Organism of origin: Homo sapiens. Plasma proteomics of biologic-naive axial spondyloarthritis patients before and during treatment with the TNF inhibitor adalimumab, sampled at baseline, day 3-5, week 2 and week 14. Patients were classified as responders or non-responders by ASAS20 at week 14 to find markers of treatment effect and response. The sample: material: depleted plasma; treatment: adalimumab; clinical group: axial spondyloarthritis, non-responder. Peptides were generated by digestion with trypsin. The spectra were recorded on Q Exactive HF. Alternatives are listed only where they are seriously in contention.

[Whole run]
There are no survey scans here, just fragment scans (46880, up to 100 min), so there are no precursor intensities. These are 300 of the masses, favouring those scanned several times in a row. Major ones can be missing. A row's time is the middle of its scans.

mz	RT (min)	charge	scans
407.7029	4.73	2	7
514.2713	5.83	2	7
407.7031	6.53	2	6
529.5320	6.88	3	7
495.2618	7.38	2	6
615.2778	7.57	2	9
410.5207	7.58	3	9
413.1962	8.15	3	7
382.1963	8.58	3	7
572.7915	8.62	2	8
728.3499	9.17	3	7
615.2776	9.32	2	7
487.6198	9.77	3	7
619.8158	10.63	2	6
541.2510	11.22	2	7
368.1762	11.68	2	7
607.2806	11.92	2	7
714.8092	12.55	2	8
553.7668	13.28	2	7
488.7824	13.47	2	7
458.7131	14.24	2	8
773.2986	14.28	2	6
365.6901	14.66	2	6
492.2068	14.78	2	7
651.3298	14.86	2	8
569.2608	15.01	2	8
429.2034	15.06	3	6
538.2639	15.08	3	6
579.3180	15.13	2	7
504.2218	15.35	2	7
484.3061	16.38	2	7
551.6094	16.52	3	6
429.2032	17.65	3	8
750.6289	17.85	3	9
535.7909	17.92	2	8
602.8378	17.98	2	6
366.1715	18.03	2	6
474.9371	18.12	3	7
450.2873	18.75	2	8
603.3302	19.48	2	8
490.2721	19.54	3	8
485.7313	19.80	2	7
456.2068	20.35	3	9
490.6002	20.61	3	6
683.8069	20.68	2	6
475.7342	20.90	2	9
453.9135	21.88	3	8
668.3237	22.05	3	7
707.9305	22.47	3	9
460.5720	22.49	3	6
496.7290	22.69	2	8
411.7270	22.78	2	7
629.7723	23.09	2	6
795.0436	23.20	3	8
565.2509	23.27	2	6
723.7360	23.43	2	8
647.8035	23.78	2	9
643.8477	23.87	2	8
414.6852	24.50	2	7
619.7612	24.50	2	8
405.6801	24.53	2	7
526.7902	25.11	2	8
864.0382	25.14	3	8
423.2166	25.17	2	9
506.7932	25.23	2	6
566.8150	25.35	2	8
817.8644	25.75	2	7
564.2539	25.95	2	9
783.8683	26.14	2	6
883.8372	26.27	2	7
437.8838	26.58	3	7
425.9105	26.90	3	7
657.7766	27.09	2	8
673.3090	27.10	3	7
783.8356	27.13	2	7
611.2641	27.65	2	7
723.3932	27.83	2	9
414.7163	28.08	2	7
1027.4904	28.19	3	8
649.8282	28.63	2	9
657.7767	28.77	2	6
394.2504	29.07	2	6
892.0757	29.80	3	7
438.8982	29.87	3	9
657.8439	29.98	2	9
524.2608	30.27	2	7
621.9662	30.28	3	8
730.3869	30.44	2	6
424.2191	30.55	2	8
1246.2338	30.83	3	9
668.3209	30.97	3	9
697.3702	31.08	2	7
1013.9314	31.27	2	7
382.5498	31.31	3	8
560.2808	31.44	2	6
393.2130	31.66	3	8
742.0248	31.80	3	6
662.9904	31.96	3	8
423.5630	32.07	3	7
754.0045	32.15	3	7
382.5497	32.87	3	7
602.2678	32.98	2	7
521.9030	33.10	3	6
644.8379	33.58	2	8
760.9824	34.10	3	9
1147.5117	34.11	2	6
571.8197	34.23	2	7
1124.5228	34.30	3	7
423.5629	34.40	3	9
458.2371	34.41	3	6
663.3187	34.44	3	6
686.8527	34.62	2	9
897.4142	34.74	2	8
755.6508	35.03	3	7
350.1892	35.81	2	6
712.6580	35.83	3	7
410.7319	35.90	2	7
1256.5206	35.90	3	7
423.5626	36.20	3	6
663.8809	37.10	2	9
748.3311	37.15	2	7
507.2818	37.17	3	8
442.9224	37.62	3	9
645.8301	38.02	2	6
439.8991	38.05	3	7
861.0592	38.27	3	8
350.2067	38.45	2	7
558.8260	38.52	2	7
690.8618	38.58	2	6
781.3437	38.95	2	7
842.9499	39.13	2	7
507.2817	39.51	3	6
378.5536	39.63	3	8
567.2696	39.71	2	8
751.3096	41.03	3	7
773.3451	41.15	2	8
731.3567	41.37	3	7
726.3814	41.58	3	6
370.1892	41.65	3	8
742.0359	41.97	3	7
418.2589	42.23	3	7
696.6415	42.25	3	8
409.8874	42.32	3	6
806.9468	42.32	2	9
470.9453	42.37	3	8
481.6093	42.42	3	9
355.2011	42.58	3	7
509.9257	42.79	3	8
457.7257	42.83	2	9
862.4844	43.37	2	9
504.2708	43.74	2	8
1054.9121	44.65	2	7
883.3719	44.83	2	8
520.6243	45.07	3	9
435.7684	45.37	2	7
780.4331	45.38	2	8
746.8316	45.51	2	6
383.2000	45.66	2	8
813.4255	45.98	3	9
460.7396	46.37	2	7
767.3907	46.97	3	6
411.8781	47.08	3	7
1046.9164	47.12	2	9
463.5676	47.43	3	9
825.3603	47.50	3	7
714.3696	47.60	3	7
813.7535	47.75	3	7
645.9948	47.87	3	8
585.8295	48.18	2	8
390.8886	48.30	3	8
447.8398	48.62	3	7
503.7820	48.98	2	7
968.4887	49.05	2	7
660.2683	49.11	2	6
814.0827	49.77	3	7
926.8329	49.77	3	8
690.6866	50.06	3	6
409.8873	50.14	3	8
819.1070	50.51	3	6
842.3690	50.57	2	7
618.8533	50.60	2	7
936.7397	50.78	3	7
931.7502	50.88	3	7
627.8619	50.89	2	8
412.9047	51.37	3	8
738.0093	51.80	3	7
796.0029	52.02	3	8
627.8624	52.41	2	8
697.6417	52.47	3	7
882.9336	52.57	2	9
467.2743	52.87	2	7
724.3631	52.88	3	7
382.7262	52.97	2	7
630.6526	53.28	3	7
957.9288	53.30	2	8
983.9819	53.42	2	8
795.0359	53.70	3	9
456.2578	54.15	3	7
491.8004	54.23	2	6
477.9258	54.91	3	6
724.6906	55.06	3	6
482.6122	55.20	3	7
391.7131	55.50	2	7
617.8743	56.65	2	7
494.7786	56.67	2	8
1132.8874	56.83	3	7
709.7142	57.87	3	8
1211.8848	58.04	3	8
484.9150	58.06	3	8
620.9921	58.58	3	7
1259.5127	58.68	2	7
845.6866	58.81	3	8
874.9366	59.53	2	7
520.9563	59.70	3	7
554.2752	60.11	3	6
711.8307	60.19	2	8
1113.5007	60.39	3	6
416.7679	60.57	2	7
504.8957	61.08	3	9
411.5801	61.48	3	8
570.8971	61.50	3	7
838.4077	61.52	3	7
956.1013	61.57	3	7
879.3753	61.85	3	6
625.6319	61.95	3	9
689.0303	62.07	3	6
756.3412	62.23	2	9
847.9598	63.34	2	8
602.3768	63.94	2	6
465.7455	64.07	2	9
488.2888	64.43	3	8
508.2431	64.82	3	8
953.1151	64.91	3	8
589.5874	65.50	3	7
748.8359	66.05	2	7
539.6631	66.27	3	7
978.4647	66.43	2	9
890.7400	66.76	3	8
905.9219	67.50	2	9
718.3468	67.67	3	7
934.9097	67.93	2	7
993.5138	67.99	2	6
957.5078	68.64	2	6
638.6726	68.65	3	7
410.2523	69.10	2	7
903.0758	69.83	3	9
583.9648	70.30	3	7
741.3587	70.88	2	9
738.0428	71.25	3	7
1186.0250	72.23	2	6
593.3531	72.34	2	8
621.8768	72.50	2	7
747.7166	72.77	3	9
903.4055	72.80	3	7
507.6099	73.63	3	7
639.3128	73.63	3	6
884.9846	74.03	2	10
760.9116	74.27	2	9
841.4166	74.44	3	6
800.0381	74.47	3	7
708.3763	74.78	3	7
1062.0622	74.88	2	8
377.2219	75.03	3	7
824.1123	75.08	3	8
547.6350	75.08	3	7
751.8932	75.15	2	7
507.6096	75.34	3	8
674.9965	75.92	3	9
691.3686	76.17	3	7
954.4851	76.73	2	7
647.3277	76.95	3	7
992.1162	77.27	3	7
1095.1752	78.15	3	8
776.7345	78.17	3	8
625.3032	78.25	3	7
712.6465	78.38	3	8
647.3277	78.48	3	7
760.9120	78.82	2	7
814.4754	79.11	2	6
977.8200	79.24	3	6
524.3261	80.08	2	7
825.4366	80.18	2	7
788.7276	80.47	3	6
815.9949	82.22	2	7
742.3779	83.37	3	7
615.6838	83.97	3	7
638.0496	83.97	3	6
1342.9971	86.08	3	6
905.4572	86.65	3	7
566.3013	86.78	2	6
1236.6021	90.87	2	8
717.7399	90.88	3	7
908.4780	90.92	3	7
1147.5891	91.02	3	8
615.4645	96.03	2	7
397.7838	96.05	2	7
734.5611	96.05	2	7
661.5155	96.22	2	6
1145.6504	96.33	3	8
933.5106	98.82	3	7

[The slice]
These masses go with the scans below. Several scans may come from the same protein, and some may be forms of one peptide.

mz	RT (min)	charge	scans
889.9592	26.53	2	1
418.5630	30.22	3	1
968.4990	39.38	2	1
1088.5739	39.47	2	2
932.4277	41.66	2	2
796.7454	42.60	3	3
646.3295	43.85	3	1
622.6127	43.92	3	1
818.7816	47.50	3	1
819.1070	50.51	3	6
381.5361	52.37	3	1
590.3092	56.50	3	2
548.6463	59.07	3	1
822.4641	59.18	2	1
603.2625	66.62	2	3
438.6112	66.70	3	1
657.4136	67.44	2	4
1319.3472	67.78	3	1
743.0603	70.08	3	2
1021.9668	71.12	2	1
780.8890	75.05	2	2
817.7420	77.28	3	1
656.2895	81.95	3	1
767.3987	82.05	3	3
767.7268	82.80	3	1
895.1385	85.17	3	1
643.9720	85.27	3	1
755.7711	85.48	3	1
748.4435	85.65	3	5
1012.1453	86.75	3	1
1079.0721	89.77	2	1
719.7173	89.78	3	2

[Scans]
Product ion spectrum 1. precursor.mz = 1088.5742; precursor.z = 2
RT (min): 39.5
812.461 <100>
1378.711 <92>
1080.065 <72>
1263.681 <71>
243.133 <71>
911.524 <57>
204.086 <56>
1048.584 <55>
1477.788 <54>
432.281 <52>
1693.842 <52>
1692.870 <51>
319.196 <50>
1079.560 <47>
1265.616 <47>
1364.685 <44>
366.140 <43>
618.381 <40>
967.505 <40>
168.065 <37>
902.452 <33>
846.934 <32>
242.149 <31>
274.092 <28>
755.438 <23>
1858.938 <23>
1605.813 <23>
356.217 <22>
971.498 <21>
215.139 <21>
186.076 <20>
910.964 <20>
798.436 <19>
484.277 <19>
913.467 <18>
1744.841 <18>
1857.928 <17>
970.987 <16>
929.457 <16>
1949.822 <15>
Interpreted peaks:
215.139: a2
242.149: int IQ
243.133: b2
319.196: y3
356.217: b3
432.281: y4
484.277: b4
618.381: y6
755.438: y7
798.436: b7
812.461: y8
846.934: y16++
902.452: y17-NH3++
910.964: y17++
911.524: y9
913.467: b8
967.505: y18++
970.987: b18-H2O++
971.498: b18-NH3++
1048.584: y10
1079.560: prec-H2O++
1080.065: prec-NH3++
1263.681: y12
1265.616: b11
1364.685: b12
1378.711: y13
1477.788: y14
1605.813: y15
1692.870: y16
1744.841: b16
1857.928: b17
1858.938: b17 isotope
Candidates:
1. LEIQSQVDSQHVGHSVLTAK: very high, 99%
Protein: Apolipoprotein B-100 (APOB, P04114)

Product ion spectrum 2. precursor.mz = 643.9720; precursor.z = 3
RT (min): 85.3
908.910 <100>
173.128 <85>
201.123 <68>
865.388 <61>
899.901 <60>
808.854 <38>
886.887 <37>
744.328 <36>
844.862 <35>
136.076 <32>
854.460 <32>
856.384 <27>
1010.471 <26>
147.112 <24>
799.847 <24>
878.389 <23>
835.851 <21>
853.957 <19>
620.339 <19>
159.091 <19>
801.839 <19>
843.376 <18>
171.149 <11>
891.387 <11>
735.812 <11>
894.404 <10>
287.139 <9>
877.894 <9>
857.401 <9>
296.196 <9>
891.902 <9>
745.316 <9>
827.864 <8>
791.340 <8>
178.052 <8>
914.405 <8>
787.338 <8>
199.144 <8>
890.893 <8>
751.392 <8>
Interpreted peaks: no ion series assigned
Candidates: none found

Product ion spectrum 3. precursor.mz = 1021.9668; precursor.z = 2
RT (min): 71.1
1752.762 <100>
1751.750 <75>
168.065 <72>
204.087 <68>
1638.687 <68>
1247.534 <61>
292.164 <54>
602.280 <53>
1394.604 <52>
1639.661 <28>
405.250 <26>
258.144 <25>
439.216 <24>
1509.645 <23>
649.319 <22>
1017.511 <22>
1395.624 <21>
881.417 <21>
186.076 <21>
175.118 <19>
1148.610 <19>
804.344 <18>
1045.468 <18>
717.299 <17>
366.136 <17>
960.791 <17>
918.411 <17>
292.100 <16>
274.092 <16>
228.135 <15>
Interpreted peaks:
258.144: y2-H2O
292.164: b2
405.250: b3
439.216: y3
602.280: y4
649.319: b5
717.299: y5
804.344: y6
1045.468: y8
1247.534: y10
1394.604: y11
1509.645: y12
1638.687: y13
1751.750: y14
1752.762: y14 isotope
Candidates:
1. YKLQ(deam)DFSDQLSDYYEK: very high, 99%
Protein: Apolipoprotein B-100 (APOB, P04114)

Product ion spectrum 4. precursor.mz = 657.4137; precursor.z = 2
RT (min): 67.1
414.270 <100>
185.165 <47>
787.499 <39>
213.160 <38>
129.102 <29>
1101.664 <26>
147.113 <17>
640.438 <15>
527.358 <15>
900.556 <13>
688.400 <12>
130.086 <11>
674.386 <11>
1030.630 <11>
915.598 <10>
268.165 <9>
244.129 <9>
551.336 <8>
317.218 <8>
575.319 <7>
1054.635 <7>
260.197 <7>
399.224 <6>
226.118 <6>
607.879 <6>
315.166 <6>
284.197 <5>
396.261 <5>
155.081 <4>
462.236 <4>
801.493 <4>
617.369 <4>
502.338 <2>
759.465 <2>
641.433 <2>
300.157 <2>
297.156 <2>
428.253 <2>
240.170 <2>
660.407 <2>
Interpreted peaks:
129.102: y1-H2O
130.086: y1-NH3
147.113: y1
155.081: int PG
185.165: a2
213.160: b2
244.129: int DK
260.197: y2
268.165: int IPG
284.197: b3
300.157: int LAD
315.166: int ADK
317.218: y3
396.261: y4-H2O
399.224: b4
414.270: y4
428.253: int LADK
462.236: int ADKF
502.338: int KFII
527.358: y5
551.336: y10++
607.879: y11++
640.438: y6
674.386: b6
900.556: b8
915.598: y8
1030.630: y9
1054.635: b10
1101.664: y10
Candidates:
1. VLADKFIIPGLK: very high, 99%
Protein: Apolipoprotein B-100 (APOB, P04114)

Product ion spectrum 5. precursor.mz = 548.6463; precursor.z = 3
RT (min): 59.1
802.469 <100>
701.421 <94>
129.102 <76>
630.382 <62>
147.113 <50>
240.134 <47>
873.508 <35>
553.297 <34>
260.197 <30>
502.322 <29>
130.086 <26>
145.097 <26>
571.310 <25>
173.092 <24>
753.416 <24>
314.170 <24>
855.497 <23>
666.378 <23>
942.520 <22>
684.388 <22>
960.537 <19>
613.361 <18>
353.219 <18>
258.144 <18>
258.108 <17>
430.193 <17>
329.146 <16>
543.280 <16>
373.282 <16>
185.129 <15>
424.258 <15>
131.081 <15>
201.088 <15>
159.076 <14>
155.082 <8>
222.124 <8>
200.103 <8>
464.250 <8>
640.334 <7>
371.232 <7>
Interpreted peaks:
129.102: y1-H2O
130.086: y1-NH3
131.081: int SA-CO
145.097: int AT-CO
147.113: y1
155.082: int AT-H2O
159.076: int SA
173.092: int AT
185.129: int IA
200.103: int AQ
201.088: int AE
240.134: b2-H2O
258.108: int QE
258.144: b2
260.197: y2
314.170: int IAE
329.146: int AQE
353.219: b3-H2O
371.232: b3
373.282: y3
424.258: b4-H2O
430.193: int TAQE
502.322: y4
553.297: b5-H2O
571.310: b5
613.361: y5-NH3
630.382: y5
666.378: b6-H2O
684.388: b6
701.421: y6
753.416: b7-H2O
802.469: y7
855.497: y8-H2O
873.508: y8
942.520: y9-H2O
960.537: y9
Candidates:
1. EKIAELSATAQEIIK: very high, 99%
Protein: Apolipoprotein B-100 (APOB, P04114)

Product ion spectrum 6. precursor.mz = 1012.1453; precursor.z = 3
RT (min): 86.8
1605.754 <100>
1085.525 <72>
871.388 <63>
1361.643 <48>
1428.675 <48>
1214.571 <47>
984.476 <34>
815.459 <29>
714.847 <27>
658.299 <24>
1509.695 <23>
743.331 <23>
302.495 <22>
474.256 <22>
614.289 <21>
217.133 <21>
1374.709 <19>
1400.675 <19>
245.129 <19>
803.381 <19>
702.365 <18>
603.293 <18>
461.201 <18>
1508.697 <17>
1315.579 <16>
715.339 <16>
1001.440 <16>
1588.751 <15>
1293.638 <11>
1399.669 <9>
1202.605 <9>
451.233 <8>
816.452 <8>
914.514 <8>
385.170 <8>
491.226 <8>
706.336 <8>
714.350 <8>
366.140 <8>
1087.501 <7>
Interpreted peaks:
217.133: int PF-CO
245.129: int PF
451.233: y3
614.289: y4
658.299: b11++
706.336: b12-NH3++
714.847: b12++
743.331: y5
803.381: y12++
871.388: y6
984.476: y7
1001.440: b8
1085.525: y8
1214.571: y9
1315.579: b11
1361.643: y10
1400.675: a12
1428.675: b12
1508.697: y11
1509.695: y11 isotope
1588.751: y12-NH3
1605.754: y12
Candidates:
1. YDKNQ(deam)DVHSINLPFFETLQEYFER isolated at M+1: low, 60%
2. YDKNQDVHSIN(deam)LPFFETLQEYFER isolated at M+1: very low, 30%
Protein: Apolipoprotein B-100 (APOB, P04114)

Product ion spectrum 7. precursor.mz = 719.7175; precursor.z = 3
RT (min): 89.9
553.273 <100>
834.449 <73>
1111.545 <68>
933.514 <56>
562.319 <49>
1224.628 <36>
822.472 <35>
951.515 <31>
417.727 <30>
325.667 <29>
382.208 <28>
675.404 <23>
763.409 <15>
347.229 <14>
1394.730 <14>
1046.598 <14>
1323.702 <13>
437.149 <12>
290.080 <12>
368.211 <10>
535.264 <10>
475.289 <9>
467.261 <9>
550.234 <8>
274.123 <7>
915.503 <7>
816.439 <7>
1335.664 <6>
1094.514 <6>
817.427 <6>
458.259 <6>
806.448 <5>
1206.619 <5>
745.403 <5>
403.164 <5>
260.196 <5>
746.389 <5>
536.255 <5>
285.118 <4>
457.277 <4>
Interpreted peaks:
260.196: y2
274.123: int LC(cam)
290.080: int C(cam)E
325.667: b6++
347.229: y3
382.208: b7++
403.164: int LC(cam)E
417.727: b8++
437.149: int C(cam)EF
457.277: y4-H2O
458.259: y4-NH3
467.261: b9++
475.289: y4
535.264: b5-H2O
550.234: int LC(cam)EF
553.273: b5
562.319: y5
675.404: y6
745.403: b7-H2O
746.389: b7-NH3
763.409: b7
806.448: a8
816.439: b8-H2O
817.427: b8-NH3
822.472: y7
834.449: b8
915.503: b9-H2O
933.514: b9
951.515: y8
1046.598: b10
1094.514: y9-NH3
1111.545: y9
1206.619: b11
1224.628: y10
1323.702: y11
1335.664: b12
1394.730: y12
Candidates:
1. HSITNPLAVLC(cam)EFISQSIK: very high, 99%
Protein: Apolipoprotein B-100 (APOB, P04114)

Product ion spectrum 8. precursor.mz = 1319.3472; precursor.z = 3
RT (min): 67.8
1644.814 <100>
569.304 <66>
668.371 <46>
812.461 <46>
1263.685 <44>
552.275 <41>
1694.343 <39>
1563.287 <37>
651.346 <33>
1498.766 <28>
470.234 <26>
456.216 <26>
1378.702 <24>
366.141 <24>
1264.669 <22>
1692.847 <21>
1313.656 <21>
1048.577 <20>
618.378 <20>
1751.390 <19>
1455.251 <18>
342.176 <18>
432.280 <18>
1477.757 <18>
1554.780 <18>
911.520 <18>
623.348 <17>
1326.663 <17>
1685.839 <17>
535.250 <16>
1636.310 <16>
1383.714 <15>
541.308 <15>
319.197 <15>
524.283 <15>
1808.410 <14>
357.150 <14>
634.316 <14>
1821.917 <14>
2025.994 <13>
Relative to scan 1, this peptide measures about 1779.89 Da heavier. Shared peaks include scan 1's y6, y8, y9, y10, y12, y13, y14 and y16.
Interpreted peaks:
319.197: y3
342.176: b3
357.150: int NQN
432.280: y4
456.216: b4
470.234: int NQNL
541.308: a5
552.275: b5-NH3
569.304: b5
618.378: y6
623.348: y12-H2O++
651.346: b6-NH3
668.371: b6
812.461: y8
911.520: y9
1048.577: y10
1263.685: y12
1313.656: prec-NH3+++
1326.663: y24++
1378.702: y13
1455.251: y27++
1477.757: y14
1498.766: y28++
1554.780: y29-NH3++
1563.287: y29++
1636.310: y30-NH3++
1644.814: y30++
1685.839: y31-NH3++
1692.847: y16
1694.343: y31++
Candidates:
1. VNQNLVYESGSLNFSKLEIQSQVDSQHVGHSVLTAK: high, 90%
Protein: Apolipoprotein B-100 (APOB, P04114)

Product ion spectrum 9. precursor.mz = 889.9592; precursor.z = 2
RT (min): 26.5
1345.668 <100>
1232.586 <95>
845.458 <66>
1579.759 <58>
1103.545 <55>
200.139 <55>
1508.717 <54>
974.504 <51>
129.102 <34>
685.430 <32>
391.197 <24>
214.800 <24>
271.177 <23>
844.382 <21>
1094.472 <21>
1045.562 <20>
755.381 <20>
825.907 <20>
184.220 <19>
Interpreted peaks:
129.102: y1-H2O
200.139: b2
271.177: b3
685.430: y6
845.458: y7
974.504: y8
1094.472: b9
1103.545: y9
1232.586: y10
1345.668: y11
1508.717: y12
1579.759: y13
Candidates:
1. AKAYLEEEC(cam)PATLRK: very high, 99%
Protein: Zinc-alpha-2-glycoprotein (AZGP1, P25311)

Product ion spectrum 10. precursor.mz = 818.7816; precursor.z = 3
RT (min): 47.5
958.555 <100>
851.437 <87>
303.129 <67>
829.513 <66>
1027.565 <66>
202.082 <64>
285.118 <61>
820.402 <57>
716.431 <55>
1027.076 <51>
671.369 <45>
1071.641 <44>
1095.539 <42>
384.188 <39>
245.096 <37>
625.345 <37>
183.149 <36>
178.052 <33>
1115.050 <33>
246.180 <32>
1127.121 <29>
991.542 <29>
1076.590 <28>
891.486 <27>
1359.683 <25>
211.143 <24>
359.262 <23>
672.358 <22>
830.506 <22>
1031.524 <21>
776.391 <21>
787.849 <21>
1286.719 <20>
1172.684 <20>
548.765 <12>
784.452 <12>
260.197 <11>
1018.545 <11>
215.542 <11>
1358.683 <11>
Interpreted peaks:
202.082: b2
246.180: y2
285.118: b3-H2O
303.129: b3
359.262: y3
384.188: b4-H2O
716.431: y7
829.513: y8
891.486: y16++
958.555: y9
991.542: y18++
1018.545: y19-NH3++
1027.076: y19++
1071.641: y10
1076.590: y20++
1127.121: y21++
1172.684: y11
1286.719: y12
Candidates:
1. SNTVASLHTEKNTLELSNGVIVK: very high, 99%
Protein: Apolipoprotein B-100 (APOB, P04114)

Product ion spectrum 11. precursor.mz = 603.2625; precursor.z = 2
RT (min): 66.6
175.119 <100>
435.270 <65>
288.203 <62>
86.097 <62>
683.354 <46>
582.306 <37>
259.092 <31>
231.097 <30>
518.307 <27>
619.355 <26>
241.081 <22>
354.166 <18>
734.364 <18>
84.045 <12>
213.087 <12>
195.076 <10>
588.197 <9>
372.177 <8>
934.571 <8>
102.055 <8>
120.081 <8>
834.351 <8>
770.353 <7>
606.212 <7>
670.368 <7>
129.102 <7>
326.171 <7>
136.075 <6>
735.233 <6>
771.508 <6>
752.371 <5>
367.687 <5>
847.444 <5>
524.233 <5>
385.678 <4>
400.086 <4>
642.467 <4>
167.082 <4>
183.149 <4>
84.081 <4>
Interpreted peaks:
84.045: imm(E-H2O)
86.097: imm(L/I)
102.055: a1
120.081: imm(F)
175.119: y1
231.097: a2
241.081: b2-H2O
259.092: b2
288.203: y2
354.166: b3-H2O
372.177: b3
400.086: int C(triox)TM(ox)
435.270: y3
518.307: y4-CH4SO
582.306: y4
606.212: b5-H2O
619.355: y5-CH4SO
683.354: y5
770.353: y6-CH4SO
834.351: y6
Candidates:
1. EELC(triox)TM(ox)FIR: high, 90%
Protein: Apolipoprotein B-100 (APOB, P04114)

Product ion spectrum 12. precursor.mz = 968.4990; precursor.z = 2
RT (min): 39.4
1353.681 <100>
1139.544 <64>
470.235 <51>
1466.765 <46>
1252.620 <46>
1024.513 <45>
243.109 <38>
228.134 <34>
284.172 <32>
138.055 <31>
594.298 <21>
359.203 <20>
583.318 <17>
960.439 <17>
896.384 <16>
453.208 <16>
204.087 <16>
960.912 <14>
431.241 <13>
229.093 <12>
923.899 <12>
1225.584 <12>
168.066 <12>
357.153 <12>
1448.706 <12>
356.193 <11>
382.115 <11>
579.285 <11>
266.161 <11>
Interpreted peaks:
228.134: b2
229.093: int NN
243.109: int NQ
266.161: y2-H2O
284.172: y2
356.193: int NQL
357.153: int NNQ
431.241: y3
453.208: b4-NH3
470.235: b4
583.318: b5
594.298: y4
1024.513: y8
1139.544: y9
1252.620: y10
1353.681: y11
1466.765: y12
Candidates:
1. INNQLTLDSNTKYFHK: very high, 99%
Protein: Apolipoprotein B-100 (APOB, P04114)

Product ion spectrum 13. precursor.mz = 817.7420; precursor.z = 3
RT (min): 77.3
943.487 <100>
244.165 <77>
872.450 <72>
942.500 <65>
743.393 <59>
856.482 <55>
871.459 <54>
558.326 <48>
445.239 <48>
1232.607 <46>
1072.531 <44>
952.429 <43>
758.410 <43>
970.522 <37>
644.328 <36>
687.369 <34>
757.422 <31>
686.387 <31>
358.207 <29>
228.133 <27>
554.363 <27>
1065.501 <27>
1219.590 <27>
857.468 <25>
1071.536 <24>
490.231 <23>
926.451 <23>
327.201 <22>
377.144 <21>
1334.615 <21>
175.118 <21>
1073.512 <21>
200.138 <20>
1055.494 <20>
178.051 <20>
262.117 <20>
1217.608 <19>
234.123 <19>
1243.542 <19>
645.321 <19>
Interpreted peaks:
200.138: int LN-CO
228.133: int LN
234.123: int NF-CO
244.165: y2
262.117: int NF
327.201: int VLN
358.207: y3
377.144: int NFD
445.239: y4
490.231: int LNFD
558.326: y5
644.328: b6
687.369: y6
743.393: b7
758.410: y7
856.482: b8
872.450: y8
926.451: y9-NH3
943.487: y9
970.522: b9
1055.494: y10-NH3
1072.531: y10
1219.590: y11
1232.607: b11
1334.615: y12
Candidates:
1. GESKLEVLNFDFQ(deam)ANAQ(deam)LSNPK: moderate, 65%
2. GESKLEVLNFDFQ(deam)AN(deam)AQLSNPK: very low, 30%
The site of the modification is ambiguous.
Protein: Apolipoprotein B-100 (APOB, P04114)

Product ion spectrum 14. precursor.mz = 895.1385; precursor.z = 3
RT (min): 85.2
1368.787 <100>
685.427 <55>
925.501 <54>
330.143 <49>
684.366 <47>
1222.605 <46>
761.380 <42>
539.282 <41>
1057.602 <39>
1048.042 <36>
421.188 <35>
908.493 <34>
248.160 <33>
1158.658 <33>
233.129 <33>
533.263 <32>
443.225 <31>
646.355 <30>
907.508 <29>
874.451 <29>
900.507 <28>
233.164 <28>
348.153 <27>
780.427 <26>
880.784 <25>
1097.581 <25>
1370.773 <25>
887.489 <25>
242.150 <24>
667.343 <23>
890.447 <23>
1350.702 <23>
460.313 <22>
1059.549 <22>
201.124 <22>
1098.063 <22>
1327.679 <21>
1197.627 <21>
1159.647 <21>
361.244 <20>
Interpreted peaks:
248.160: y2
361.244: y3
460.313: y4
761.380: y13-NH3++
900.507: y8
925.501: y16++
Candidates:
1. TSSFALNLPTLPEVKFPEVDVLTK and a potassium ion in place of a proton (+37.956 Da), position not fixed by the fragments: low, 40%
Protein: Apolipoprotein B-100 (APOB, P04114), if the peptide is right

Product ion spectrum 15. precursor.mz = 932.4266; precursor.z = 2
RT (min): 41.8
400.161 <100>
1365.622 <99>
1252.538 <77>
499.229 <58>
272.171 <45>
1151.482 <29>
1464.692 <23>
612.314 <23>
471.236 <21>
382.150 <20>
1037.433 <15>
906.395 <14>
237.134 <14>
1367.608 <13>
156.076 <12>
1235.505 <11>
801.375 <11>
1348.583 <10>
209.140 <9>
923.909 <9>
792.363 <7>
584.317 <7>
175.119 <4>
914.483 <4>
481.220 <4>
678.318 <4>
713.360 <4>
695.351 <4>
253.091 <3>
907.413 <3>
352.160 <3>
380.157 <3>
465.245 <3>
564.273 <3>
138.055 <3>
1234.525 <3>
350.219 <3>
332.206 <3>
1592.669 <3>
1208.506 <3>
Interpreted peaks:
175.119: y1
209.140: int HV-CO
237.134: int HV
253.091: int DH
272.171: y2
350.219: int HVI
352.160: int DHV
382.150: b3-H2O
400.161: b3
465.245: int DHVI
471.236: a4
481.220: b4-H2O
499.229: b4
564.273: y4
584.317: a5
612.314: b5
678.318: y5
695.351: b6-H2O
713.360: b6
792.363: y6
801.375: y13++
906.395: y7
923.909: prec-NH3++
1037.433: y8
1151.482: y9
1234.525: y10-H2O
1235.505: y10-NH3
1252.538: y10
1348.583: y11-NH3
1365.622: y11
1464.692: y12
1592.669: b13
Candidates:
1. FDHVITNMNNNYEPR: very high, 99%
Protein: Complement C1q subcomponent subunit B (C1QB, P02746)

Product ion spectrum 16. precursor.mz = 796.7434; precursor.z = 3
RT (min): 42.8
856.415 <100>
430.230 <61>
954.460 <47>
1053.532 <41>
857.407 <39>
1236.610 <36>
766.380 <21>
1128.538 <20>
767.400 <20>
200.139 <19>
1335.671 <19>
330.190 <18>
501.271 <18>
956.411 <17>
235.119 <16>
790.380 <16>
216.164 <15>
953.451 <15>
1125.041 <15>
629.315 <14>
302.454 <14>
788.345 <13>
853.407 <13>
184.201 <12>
Interpreted peaks:
430.230: y4
501.271: y5
629.315: y6
766.380: y7
853.407: y8
856.415: b7
953.451: b8
954.460: y9
1053.532: y10
1236.610: b11
1335.671: b12
Candidates:
1. N(deam)ILDRQDPPSVVVTSHQAPGEK: moderate, 65%
2. NILDRQ(deam)DPPSVVVTSHQAPGEK: very low, 20%
The site of the modification is ambiguous.
Protein: Zinc-alpha-2-glycoprotein (AZGP1, P25311)

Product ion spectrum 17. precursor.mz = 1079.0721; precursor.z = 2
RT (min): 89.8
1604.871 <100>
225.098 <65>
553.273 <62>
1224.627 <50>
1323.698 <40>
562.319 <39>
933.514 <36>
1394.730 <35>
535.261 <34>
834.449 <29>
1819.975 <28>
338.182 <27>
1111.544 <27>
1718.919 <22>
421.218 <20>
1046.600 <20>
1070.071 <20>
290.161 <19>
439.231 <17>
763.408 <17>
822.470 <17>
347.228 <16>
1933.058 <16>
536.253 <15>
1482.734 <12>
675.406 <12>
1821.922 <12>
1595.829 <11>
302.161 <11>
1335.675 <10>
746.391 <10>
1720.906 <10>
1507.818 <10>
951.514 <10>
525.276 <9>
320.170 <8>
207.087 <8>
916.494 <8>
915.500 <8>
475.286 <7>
Same neutral mass as scan 7, at another charge and at about the same time. Shared peaks include that scan's y5, y6, y7, y8, y9, y10, y11 and y12.
Interpreted peaks:
207.087: b2-H2O
225.098: b2
320.170: b3-H2O
338.182: b3
347.228: y3
421.218: b4-H2O
439.231: b4
475.286: y4
525.276: a5
535.261: b5-H2O
553.273: b5
562.319: y5
675.406: y6
746.391: b7-NH3
763.408: b7
822.470: y7
834.449: b8
915.500: b9-H2O
916.494: b9-NH3
933.514: b9
951.514: y8
1046.600: b10
1070.071: prec-H2O++
1111.544: y9
1224.627: y10
1323.698: y11
1335.675: b12
1394.730: y12
1482.734: b13
1507.818: y13
1595.829: b14
1604.871: y14
1718.919: y15
1819.975: y16
1933.058: y17
Candidates:
1. HSITNPLAVLC(cam)EFISQSIK: very high, 98%
Protein: Apolipoprotein B-100 (APOB, P04114)

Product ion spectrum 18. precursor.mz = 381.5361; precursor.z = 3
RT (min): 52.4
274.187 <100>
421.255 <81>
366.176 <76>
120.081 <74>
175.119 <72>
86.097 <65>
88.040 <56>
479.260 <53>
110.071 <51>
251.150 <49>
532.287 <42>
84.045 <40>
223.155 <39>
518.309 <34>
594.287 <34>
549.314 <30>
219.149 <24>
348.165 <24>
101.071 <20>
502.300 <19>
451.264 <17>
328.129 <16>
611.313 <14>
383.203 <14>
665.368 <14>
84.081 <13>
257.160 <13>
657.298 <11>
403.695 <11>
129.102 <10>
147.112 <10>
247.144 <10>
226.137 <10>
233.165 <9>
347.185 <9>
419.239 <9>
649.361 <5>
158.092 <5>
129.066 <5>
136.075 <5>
Interpreted peaks:
84.045: imm(Q-NH3)
86.097: imm(L/I)
88.040: imm(D)
101.071: imm(Q)
110.071: imm(H)
120.081: imm(F)
158.092: y1-NH3
175.119: y1
219.149: int FV-CO
223.155: a2
247.144: int FV
251.150: b2
257.160: y2-NH3
274.187: y2
348.165: b3-H2O
366.176: b3
421.255: y3
451.264: a4
479.260: b4
532.287: y4-NH3
549.314: y4
594.287: b5
Candidates:
1. HIN(deam)IDQFVR: very high, 99%
Protein: Apolipoprotein B-100 (APOB, P04114)

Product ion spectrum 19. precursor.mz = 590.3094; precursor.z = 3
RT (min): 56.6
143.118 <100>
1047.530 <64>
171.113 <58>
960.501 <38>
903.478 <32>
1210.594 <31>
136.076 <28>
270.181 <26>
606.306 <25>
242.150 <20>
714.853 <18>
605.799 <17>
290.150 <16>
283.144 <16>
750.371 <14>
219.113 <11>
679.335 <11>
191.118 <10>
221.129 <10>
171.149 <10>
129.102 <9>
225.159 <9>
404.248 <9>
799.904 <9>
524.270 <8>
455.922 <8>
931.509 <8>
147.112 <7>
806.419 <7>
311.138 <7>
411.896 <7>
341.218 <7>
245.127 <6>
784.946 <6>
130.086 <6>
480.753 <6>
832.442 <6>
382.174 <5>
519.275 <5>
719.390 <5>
Interpreted peaks:
129.102: y1-H2O
130.086: y1-NH3
136.076: imm(Y)
143.118: a2
147.112: y1
171.113: b2
191.118: int AF-CO
219.113: int AF
242.150: int VAA
270.181: b3
283.144: int FY-CO
290.150: int AAF
311.138: int FY
341.218: b4
382.174: int AFY
404.248: y3
480.753: y9++
519.275: y4
524.270: y10++
605.799: y11++
606.306: y5
679.335: y12++
714.853: y13++
719.390: y6
750.371: y14++
799.904: y15++
806.419: y7
903.478: y8
960.501: y9
1047.530: y10
1210.594: y11
Candidates:
1. GIVAAFYSGPSLSDKEK: very high, 99%
Protein: Phosphatidylinositol-glycan-specific phospholipase D (GPLD1, P80108)

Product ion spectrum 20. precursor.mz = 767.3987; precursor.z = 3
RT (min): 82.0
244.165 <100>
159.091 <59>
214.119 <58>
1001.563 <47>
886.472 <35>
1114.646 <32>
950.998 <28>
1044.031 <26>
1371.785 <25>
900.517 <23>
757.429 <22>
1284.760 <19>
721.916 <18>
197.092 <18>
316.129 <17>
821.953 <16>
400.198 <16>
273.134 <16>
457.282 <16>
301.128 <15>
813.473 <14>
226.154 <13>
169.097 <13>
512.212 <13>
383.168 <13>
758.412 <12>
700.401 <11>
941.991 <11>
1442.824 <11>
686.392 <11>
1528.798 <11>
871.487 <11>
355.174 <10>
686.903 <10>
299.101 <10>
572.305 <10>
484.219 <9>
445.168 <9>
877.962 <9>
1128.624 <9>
Interpreted peaks:
159.091: imm(W)
197.092: b2-NH3
214.119: b2
226.154: y2-H2O
244.165: y2
273.134: int NW-CO
301.128: int NW
316.129: int WE
383.168: b3-NH3
400.198: b3
445.168: int WEE
457.282: y4
512.212: b4-NH3
572.305: y5
686.392: y13++
700.401: y6
721.916: y14++
757.429: y15++
813.473: y7
821.953: y16++
877.962: y17-NH3++
886.472: y17++
900.517: y8
941.991: y18-H2O++
950.998: y18++
1001.563: y9
1044.031: y19++
1114.646: y10
1284.760: y12
1371.785: y13
1442.824: y14
Candidates:
1. VNWEEEAASGLLTSLKDNVPK: very high, 99%
Protein: Apolipoprotein B-100 (APOB, P04114)

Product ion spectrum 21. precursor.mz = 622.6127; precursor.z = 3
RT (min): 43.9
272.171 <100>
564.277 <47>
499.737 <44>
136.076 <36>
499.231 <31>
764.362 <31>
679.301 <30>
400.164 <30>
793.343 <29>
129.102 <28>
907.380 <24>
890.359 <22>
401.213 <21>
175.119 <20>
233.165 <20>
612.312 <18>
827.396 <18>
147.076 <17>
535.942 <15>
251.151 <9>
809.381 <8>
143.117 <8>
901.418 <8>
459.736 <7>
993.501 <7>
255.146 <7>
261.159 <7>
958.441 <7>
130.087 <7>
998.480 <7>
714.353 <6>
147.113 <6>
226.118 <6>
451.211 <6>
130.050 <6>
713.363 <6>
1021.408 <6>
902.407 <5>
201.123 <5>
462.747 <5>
Interpreted peaks:
136.076: imm(Y)
175.119: y1
255.146: y2-NH3
272.171: y2
400.164: b3
401.213: y3
499.231: b4
564.277: y4
612.312: b5
679.301: y5
713.363: b6
793.343: y6
809.381: b7-H2O
827.396: b7
890.359: y7-NH3
907.380: y7
958.441: b8
1021.408: y8-NH3
Candidates:
1. FDHVITNMNNN(deam)YEPR isolated at M+1: high, 90%
Protein: Complement C1q subcomponent subunit B (C1QB, P02746)

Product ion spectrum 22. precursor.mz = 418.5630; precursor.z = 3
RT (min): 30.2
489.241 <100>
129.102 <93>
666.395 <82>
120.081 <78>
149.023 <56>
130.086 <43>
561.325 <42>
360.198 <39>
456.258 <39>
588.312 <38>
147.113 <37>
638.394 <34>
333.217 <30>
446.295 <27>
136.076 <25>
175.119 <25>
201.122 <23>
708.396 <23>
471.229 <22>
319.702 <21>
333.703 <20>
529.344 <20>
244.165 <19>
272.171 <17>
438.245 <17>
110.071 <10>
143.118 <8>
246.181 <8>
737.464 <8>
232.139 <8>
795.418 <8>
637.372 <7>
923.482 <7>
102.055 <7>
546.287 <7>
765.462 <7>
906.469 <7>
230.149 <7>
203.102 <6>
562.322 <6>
Interpreted peaks:
120.081: imm(F)
129.102: y1-H2O
130.086: y1-NH3
147.113: y1
203.102: b2
246.181: y2
333.217: y3
446.295: y4
546.287: b5
561.325: y5
708.396: y6
795.418: y7
906.469: y8-NH3
923.482: y8
Candidates:
1. TTKQSFDLSVK: very high, 99%
Protein: Apolipoprotein B-100 (APOB, P04114)

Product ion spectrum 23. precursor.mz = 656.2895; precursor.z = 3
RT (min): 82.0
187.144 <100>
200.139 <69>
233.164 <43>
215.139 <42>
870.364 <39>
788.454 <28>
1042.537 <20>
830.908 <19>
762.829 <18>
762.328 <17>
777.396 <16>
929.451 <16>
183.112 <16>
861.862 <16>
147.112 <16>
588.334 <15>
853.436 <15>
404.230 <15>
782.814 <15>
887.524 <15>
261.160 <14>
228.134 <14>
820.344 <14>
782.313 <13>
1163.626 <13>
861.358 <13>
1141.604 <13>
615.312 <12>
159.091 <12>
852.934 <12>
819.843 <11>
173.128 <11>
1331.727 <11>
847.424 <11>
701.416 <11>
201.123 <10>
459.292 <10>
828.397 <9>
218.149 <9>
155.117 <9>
Interpreted peaks:
147.112: y1
159.091: imm(W)
200.139: a2
201.123: y2-NH3
218.149: y2
228.134: b2
404.230: y3
762.328: y12++
762.829: y12++ isotope
819.843: y13++
820.344: y13++ isotope
847.424: y7
861.358: y14-H2O++
861.862: y14-NH3++
870.364: y14++
Candidates:
1. NLTDFAEQYSIQDWAK with a calcium ion in place of two protons (+37.947 Da); the site is not settled: low, 40%
Protein: Apolipoprotein B-100 (APOB, P04114), if the peptide is right

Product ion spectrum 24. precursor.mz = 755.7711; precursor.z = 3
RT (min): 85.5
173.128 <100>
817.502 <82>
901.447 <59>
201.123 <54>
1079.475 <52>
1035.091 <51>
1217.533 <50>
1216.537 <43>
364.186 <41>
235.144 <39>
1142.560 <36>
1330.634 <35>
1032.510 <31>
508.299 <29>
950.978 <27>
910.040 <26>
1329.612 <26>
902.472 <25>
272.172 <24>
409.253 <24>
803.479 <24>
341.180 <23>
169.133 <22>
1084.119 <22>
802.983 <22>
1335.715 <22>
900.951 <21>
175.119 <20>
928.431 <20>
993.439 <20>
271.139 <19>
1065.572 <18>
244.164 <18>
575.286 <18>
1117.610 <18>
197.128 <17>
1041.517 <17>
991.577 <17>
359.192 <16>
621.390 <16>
Interpreted peaks:
169.133: a2
175.119: y1
197.128: b2
272.172: y2
409.253: y7++
508.299: y4
621.390: y5
802.983: y14++
803.479: y14++ isotope
817.502: y7
910.040: y16++
991.577: y17++
1035.091: y18++
1335.715: b12
Candidates:
1. VPSYTLILPSLELPVLHVPR and a sodium ion in place of a proton (+21.982 Da), position not fixed by the fragments: high, 90%
Protein: Apolipoprotein B-100 (APOB, P04114)

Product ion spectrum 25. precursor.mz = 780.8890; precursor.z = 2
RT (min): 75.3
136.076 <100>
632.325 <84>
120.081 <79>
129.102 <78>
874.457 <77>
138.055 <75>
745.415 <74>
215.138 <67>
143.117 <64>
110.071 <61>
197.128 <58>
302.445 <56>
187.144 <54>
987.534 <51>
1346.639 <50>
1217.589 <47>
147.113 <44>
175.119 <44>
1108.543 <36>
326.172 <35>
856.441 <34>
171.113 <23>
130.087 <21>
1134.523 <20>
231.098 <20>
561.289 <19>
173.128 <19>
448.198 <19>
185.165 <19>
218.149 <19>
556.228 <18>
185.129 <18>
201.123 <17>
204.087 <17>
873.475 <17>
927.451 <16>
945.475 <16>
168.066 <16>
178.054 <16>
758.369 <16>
Interpreted peaks:
129.102: y1-H2O
130.087: y1-NH3
147.113: y1
185.129: int IA
187.144: a2
197.128: b2-H2O
201.123: y2-NH3
215.138: b2
218.149: y2
231.098: int TE
326.172: b3-H2O
448.198: y4
556.228: b5-H2O
561.289: y5
632.325: y6
745.415: y7
856.441: y8-H2O
874.457: y8
987.534: y9
1217.589: y11
1346.639: y12
Candidates:
1. ITEN(deam)DIQ(deam)IALDDAK: very high, 98%
Protein: Apolipoprotein B-100 (APOB, P04114)

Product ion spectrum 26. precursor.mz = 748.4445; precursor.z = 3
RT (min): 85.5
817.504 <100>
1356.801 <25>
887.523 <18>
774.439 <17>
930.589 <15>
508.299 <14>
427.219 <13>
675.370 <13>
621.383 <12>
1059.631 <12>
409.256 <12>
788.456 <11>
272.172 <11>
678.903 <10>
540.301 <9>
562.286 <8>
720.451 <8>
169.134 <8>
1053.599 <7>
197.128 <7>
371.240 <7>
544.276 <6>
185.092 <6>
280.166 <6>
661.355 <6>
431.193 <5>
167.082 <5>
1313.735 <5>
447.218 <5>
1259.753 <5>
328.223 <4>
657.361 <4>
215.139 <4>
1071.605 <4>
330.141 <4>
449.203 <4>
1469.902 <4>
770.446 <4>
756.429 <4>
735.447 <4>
Compared with scan 24, the neutral mass is about 21.98 Da lighter. Shared peaks include that scan's b2, y2, y4, y5, y7 and y7++. Shifted by that mass: that scan's b12 to 1313.735.
Interpreted peaks:
167.082: int PS-H2O
169.134: a2
185.092: int PS
197.128: b2
215.139: int TL
272.172: y2
328.223: int TLI
371.240: y3
409.256: y7++
427.219: int PSLE
449.203: int PSYT
508.299: y4
540.301: int PSLEL
562.286: int PSYTL
621.383: y5
661.355: b6
675.370: int PSYTLI
678.903: y12++
720.451: y6
735.447: y13++
756.429: b7-H2O
774.439: b7
817.504: y7
887.523: b8
930.589: y8
1053.599: b10-H2O
1059.631: y9
1071.605: b10
1259.753: y11
1313.735: b12
1356.801: y12
Candidates:
1. VPSYTLILPSLELPVLHVPR: very high, 98%
Protein: Apolipoprotein B-100 (APOB, P04114)

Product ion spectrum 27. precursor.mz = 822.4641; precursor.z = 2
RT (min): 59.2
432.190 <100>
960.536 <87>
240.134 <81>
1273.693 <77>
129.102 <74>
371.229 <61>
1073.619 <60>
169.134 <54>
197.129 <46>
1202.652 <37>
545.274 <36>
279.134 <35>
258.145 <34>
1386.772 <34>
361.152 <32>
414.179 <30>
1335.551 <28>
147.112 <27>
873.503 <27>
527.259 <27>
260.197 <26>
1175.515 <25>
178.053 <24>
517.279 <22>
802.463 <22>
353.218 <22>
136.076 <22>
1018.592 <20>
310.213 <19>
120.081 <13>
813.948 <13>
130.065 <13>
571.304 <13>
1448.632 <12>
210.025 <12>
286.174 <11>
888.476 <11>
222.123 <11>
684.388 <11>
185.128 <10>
The same neutral mass as scan 5, at another charge and at about the same time. Recurring here: scan 5's b3, b5, b6, y1, y2, y7, y8 and y9.
Interpreted peaks:
129.102: y1-H2O
147.112: y1
185.128: int IA
240.134: b2-H2O
258.145: b2
260.197: y2
353.218: b3-H2O
371.229: b3
571.304: b5
684.388: b6
802.463: y7
813.948: prec-NH3++
873.503: y8
960.536: y9
1073.619: y10
1202.652: y11
1273.693: y12
1386.772: y13
Candidates:
1. EKIAELSATAQEIIK: very high, 99%
Protein: Apolipoprotein B-100 (APOB, P04114)

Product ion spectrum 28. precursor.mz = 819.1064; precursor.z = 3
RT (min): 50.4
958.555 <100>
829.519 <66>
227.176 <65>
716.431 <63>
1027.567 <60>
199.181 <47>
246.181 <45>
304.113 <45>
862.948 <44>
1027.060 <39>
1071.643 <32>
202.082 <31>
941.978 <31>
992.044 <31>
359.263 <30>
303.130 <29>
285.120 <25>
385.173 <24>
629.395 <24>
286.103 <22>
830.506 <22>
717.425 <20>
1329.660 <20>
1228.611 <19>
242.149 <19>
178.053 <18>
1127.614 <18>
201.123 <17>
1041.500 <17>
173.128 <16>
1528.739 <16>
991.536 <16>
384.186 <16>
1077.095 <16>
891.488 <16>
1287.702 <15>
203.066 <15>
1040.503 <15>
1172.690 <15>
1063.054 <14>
Compared with scan 10, this peptide measures about 0.97 Da heavier. Recurring here: that scan's b3, y2, y3, y7, y8, y9, y10 and y11. Moved by the same mass, divided by the ion's charge: that scan's y12 to 1287.702, y18++ to 992.044, y19++ to 1027.567, y20++ to 1077.095, y21++ to 1127.614.
Interpreted peaks:
173.128: int TV-CO
201.123: int TV
202.082: b2
246.181: y2
285.120: b3-H2O
286.103: b3-NH3
303.130: b3
359.263: y3
384.186: b4-H2O
385.173: b4-NH3
629.395: y6
716.431: y7
829.519: y8
958.555: y9
992.044: y18++
1027.567: y19++
1040.503: b10
1041.500: b10 isotope
1071.643: y10
1077.095: y20++
1127.614: y21++
1172.690: y11
1287.702: y12
Candidates:
1. SNTVASLHTEKN(deam)TLELSNGVIVK: high, 90%
Protein: Apolipoprotein B-100 (APOB, P04114)

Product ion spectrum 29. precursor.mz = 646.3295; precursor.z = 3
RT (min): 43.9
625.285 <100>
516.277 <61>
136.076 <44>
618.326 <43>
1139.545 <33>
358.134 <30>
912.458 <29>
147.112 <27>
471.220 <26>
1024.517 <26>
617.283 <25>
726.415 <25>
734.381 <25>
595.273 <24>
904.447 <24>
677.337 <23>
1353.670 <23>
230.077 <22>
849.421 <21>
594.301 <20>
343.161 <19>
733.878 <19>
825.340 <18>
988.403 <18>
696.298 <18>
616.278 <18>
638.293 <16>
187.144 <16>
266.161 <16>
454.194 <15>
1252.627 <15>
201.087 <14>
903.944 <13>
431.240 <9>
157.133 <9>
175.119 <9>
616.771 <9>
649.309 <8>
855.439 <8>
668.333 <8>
Interpreted peaks:
136.076: imm(Y)
147.112: y1
266.161: y2-H2O
343.161: b3
358.134: int NN(deam)Q
431.240: y3
454.194: b4-NH3
471.220: b4
594.301: y4
668.333: b6-NH3
677.337: y11++
733.878: y12++
734.381: y12++ isotope
855.439: y14++
903.944: y15-NH3++
904.447: y15-NH3++ isotope
912.458: y15++
1024.517: y8
1139.545: y9
1252.627: y10
1353.670: y11
Candidates:
1. INN(deam)QLTLDSNTKYFHK: low, 50%
2. IN(deam)NQLTLDSNTKYFHK: low, 40%
3. INNQ(deam)LTLDSNTKYFHK: very low, 10%
The site of the modification is ambiguous.
Protein: Apolipoprotein B-100 (APOB, P04114)

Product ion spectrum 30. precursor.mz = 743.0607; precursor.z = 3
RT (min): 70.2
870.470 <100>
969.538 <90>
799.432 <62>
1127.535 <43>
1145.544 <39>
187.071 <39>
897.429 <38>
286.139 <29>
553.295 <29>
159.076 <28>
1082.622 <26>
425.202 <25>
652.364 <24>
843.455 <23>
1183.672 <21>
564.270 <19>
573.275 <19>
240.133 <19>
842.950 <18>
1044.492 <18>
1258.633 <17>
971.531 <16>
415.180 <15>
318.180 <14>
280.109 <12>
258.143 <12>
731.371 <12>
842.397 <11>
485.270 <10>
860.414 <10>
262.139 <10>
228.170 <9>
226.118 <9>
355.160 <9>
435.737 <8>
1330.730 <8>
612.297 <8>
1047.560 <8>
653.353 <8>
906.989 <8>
Interpreted peaks:
159.076: a2
187.071: b2
226.118: int PQ
228.170: int VK
258.143: a3
262.139: y2
286.139: b3
318.180: int VAF
355.160: int PQE
415.180: b4
425.202: y3
435.737: y7++
485.270: y8++
553.295: y4
564.270: b10-H2O++
573.275: b10++
652.364: y5
799.432: y6
842.950: y14++
843.455: y14++ isotope
870.470: y7
897.429: b8
906.989: y15++
969.538: y8
1044.492: b9
1047.560: y18-H2O++
1082.622: y9
1127.535: b10-H2O
1145.544: b10
1183.672: y10
1258.633: b11
1330.730: y11
Candidates:
1. DAVEKPQEFTIVAFVKYDK: very high, 99%
Protein: Apolipoprotein B-100 (APOB, P04114)

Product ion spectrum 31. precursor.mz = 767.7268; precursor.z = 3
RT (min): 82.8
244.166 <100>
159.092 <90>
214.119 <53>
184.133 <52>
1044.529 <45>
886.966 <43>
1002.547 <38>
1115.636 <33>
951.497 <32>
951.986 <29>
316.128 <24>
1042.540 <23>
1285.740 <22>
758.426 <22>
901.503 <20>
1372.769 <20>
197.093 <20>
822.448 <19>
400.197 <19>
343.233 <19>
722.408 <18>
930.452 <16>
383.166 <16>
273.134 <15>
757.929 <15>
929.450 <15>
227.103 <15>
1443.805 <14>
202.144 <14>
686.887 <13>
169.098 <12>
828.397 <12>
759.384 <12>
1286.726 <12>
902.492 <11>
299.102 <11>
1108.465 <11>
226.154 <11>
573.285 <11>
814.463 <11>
Compared with scan 20, the neutral mass is about 0.98 Da heavier. Shared peaks include scan 20's b2, b3 and y2. Moved by the same mass: that scan's y5 to 573.285, y7 to 814.463, y8 to 901.503, y9 to 1002.547, y10 to 1115.636.
Interpreted peaks:
159.092: imm(W)
197.093: b2-NH3
214.119: b2
226.154: y2-H2O
244.166: y2
316.128: int WE
343.233: y3
383.166: b3-NH3
400.197: b3
573.285: y5
686.887: y13++
722.408: y14++
757.929: y15++
758.426: y15++ isotope
814.463: y7
822.448: y16++
886.966: y17++
901.503: y8
951.497: y18++
1002.547: y9
1044.529: y19++
1115.636: y10
1285.740: y12
1372.769: y13
1443.805: y14
Candidates:
1. VNWEEEAASGLLTSLKDN(deam)VPK: very high, 98%
Protein: Apolipoprotein B-100 (APOB, P04114)

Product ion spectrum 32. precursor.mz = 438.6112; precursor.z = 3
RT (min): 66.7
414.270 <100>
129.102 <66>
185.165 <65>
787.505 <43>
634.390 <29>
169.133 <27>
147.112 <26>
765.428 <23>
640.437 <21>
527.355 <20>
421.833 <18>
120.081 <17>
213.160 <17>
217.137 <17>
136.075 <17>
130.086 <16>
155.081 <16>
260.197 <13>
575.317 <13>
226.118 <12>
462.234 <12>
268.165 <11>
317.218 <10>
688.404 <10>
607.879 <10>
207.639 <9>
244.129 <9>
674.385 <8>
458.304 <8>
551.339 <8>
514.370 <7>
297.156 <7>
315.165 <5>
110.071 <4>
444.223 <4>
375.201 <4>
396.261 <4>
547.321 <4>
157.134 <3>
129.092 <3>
Same neutral mass as scan 4, at another charge and at about the same time. The peaks in common include that scan's y1, y2, y3, y4, y5, y6, y10++ and y11++.
Interpreted peaks:
120.081: imm(F)
129.102: y1-H2O
130.086: y1-NH3
147.112: y1
155.081: int PG
185.165: a2
207.639: y4++
213.160: b2
244.129: int DK
260.197: y2
268.165: int IPG
315.165: int ADK
317.218: y3
396.261: y4-H2O
414.270: y4
458.304: y8++
462.234: int ADKF
527.355: y5
551.339: y10++
607.879: y11++
640.437: y6
674.385: b6
787.505: y7
Candidates:
1. VLADKFIIPGLK: very high, 99%
Protein: Apolipoprotein B-100 (APOB, P04114)

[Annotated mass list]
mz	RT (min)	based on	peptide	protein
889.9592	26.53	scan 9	AKAYLEEEC(cam)PATLRK	AZGP1
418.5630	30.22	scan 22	TTKQSFDLSVK	APOB
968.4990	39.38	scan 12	INNQLTLDSNTKYFHK	APOB
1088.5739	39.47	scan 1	LEIQSQVDSQHVGHSVLTAK	APOB
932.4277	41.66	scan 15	FDHVITNMNNNYEPR	C1QB
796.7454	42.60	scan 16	N(deam)ILDRQDPPSVVVTSHQAPGEK (site uncertain)	AZGP1
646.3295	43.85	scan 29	INN(deam)QLTLDSNTKYFHK (site uncertain)	APOB
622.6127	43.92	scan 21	FDHVITNMNNN(deam)YEPR isolated at M+1	C1QB
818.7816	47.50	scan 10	SNTVASLHTEKNTLELSNGVIVK	APOB
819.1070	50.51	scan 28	SNTVASLHTEKN(deam)TLELSNGVIVK	APOB
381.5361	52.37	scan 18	HIN(deam)IDQFVR	APOB
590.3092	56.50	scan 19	GIVAAFYSGPSLSDKEK	GPLD1
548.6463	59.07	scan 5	EKIAELSATAQEIIK	APOB
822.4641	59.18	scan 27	EKIAELSATAQEIIK	APOB
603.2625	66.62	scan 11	EELC(triox)TM(ox)FIR	APOB
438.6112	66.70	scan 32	VLADKFIIPGLK	APOB
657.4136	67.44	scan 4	VLADKFIIPGLK	APOB
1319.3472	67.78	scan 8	VNQNLVYESGSLNFSKLEIQSQVDSQHVGHSVLTAK	APOB
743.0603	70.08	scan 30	DAVEKPQEFTIVAFVKYDK	APOB
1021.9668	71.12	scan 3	YKLQ(deam)DFSDQLSDYYEK	APOB
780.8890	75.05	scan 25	ITEN(deam)DIQ(deam)IALDDAK	APOB
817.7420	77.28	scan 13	GESKLEVLNFDFQ(deam)ANAQ(deam)LSNPK (site uncertain)	APOB
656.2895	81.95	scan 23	NLTDFAEQYSIQDWAK and a calcium ion in place of two protons (+37.947 Da), position not fixed by the fragments (only a guess)	APOB, if the peptide is right
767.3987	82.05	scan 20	VNWEEEAASGLLTSLKDNVPK	APOB
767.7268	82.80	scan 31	VNWEEEAASGLLTSLKDN(deam)VPK	APOB
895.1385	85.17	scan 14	TSSFALNLPTLPEVKFPEVDVLTK with a potassium ion in place of a proton (+37.956 Da); the site is not settled (only a guess)	APOB, if the peptide is right
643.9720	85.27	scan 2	unknown	-
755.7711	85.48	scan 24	VPSYTLILPSLELPVLHVPR with a sodium ion in place of a proton (+21.982 Da) (unlocalised)	APOB
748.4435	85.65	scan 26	VPSYTLILPSLELPVLHVPR	APOB
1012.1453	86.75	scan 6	YDKNQ(deam)DVHSINLPFFETLQEYFER isolated at M+1 (uncertain)	APOB
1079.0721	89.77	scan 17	HSITNPLAVLC(cam)EFISQSIK	APOB
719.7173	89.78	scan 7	HSITNPLAVLC(cam)EFISQSIK	APOB

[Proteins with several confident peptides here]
- Scans 1, 3, 4, 5, 6, 7, 8, 10, 11, 12, 13, 17, 18, 20, 22, 24, 25, 26, 27, 28, 29, 30, 31 and 32: 17 peptides of Apolipoprotein B-100 (APOB, P04114). These scans cover residues 2044-2083, 2101-2109, 2151-2164, 2797-2818, 2854-2892, 2970-3005, 3164-3174, 3184-3202, 3292-3311, 3725-3736, 4056-4076, 4214-4222, 4464-4478 and 4497-4512 of its 4563 residues. Scans 14 and 23 may belong here too.
- Scans 9 and 16: 2 peptides of Zinc-alpha-2-glycoprotein (AZGP1, P25311). These scans cover residues 178-192 and 199-220 of its 298 residues.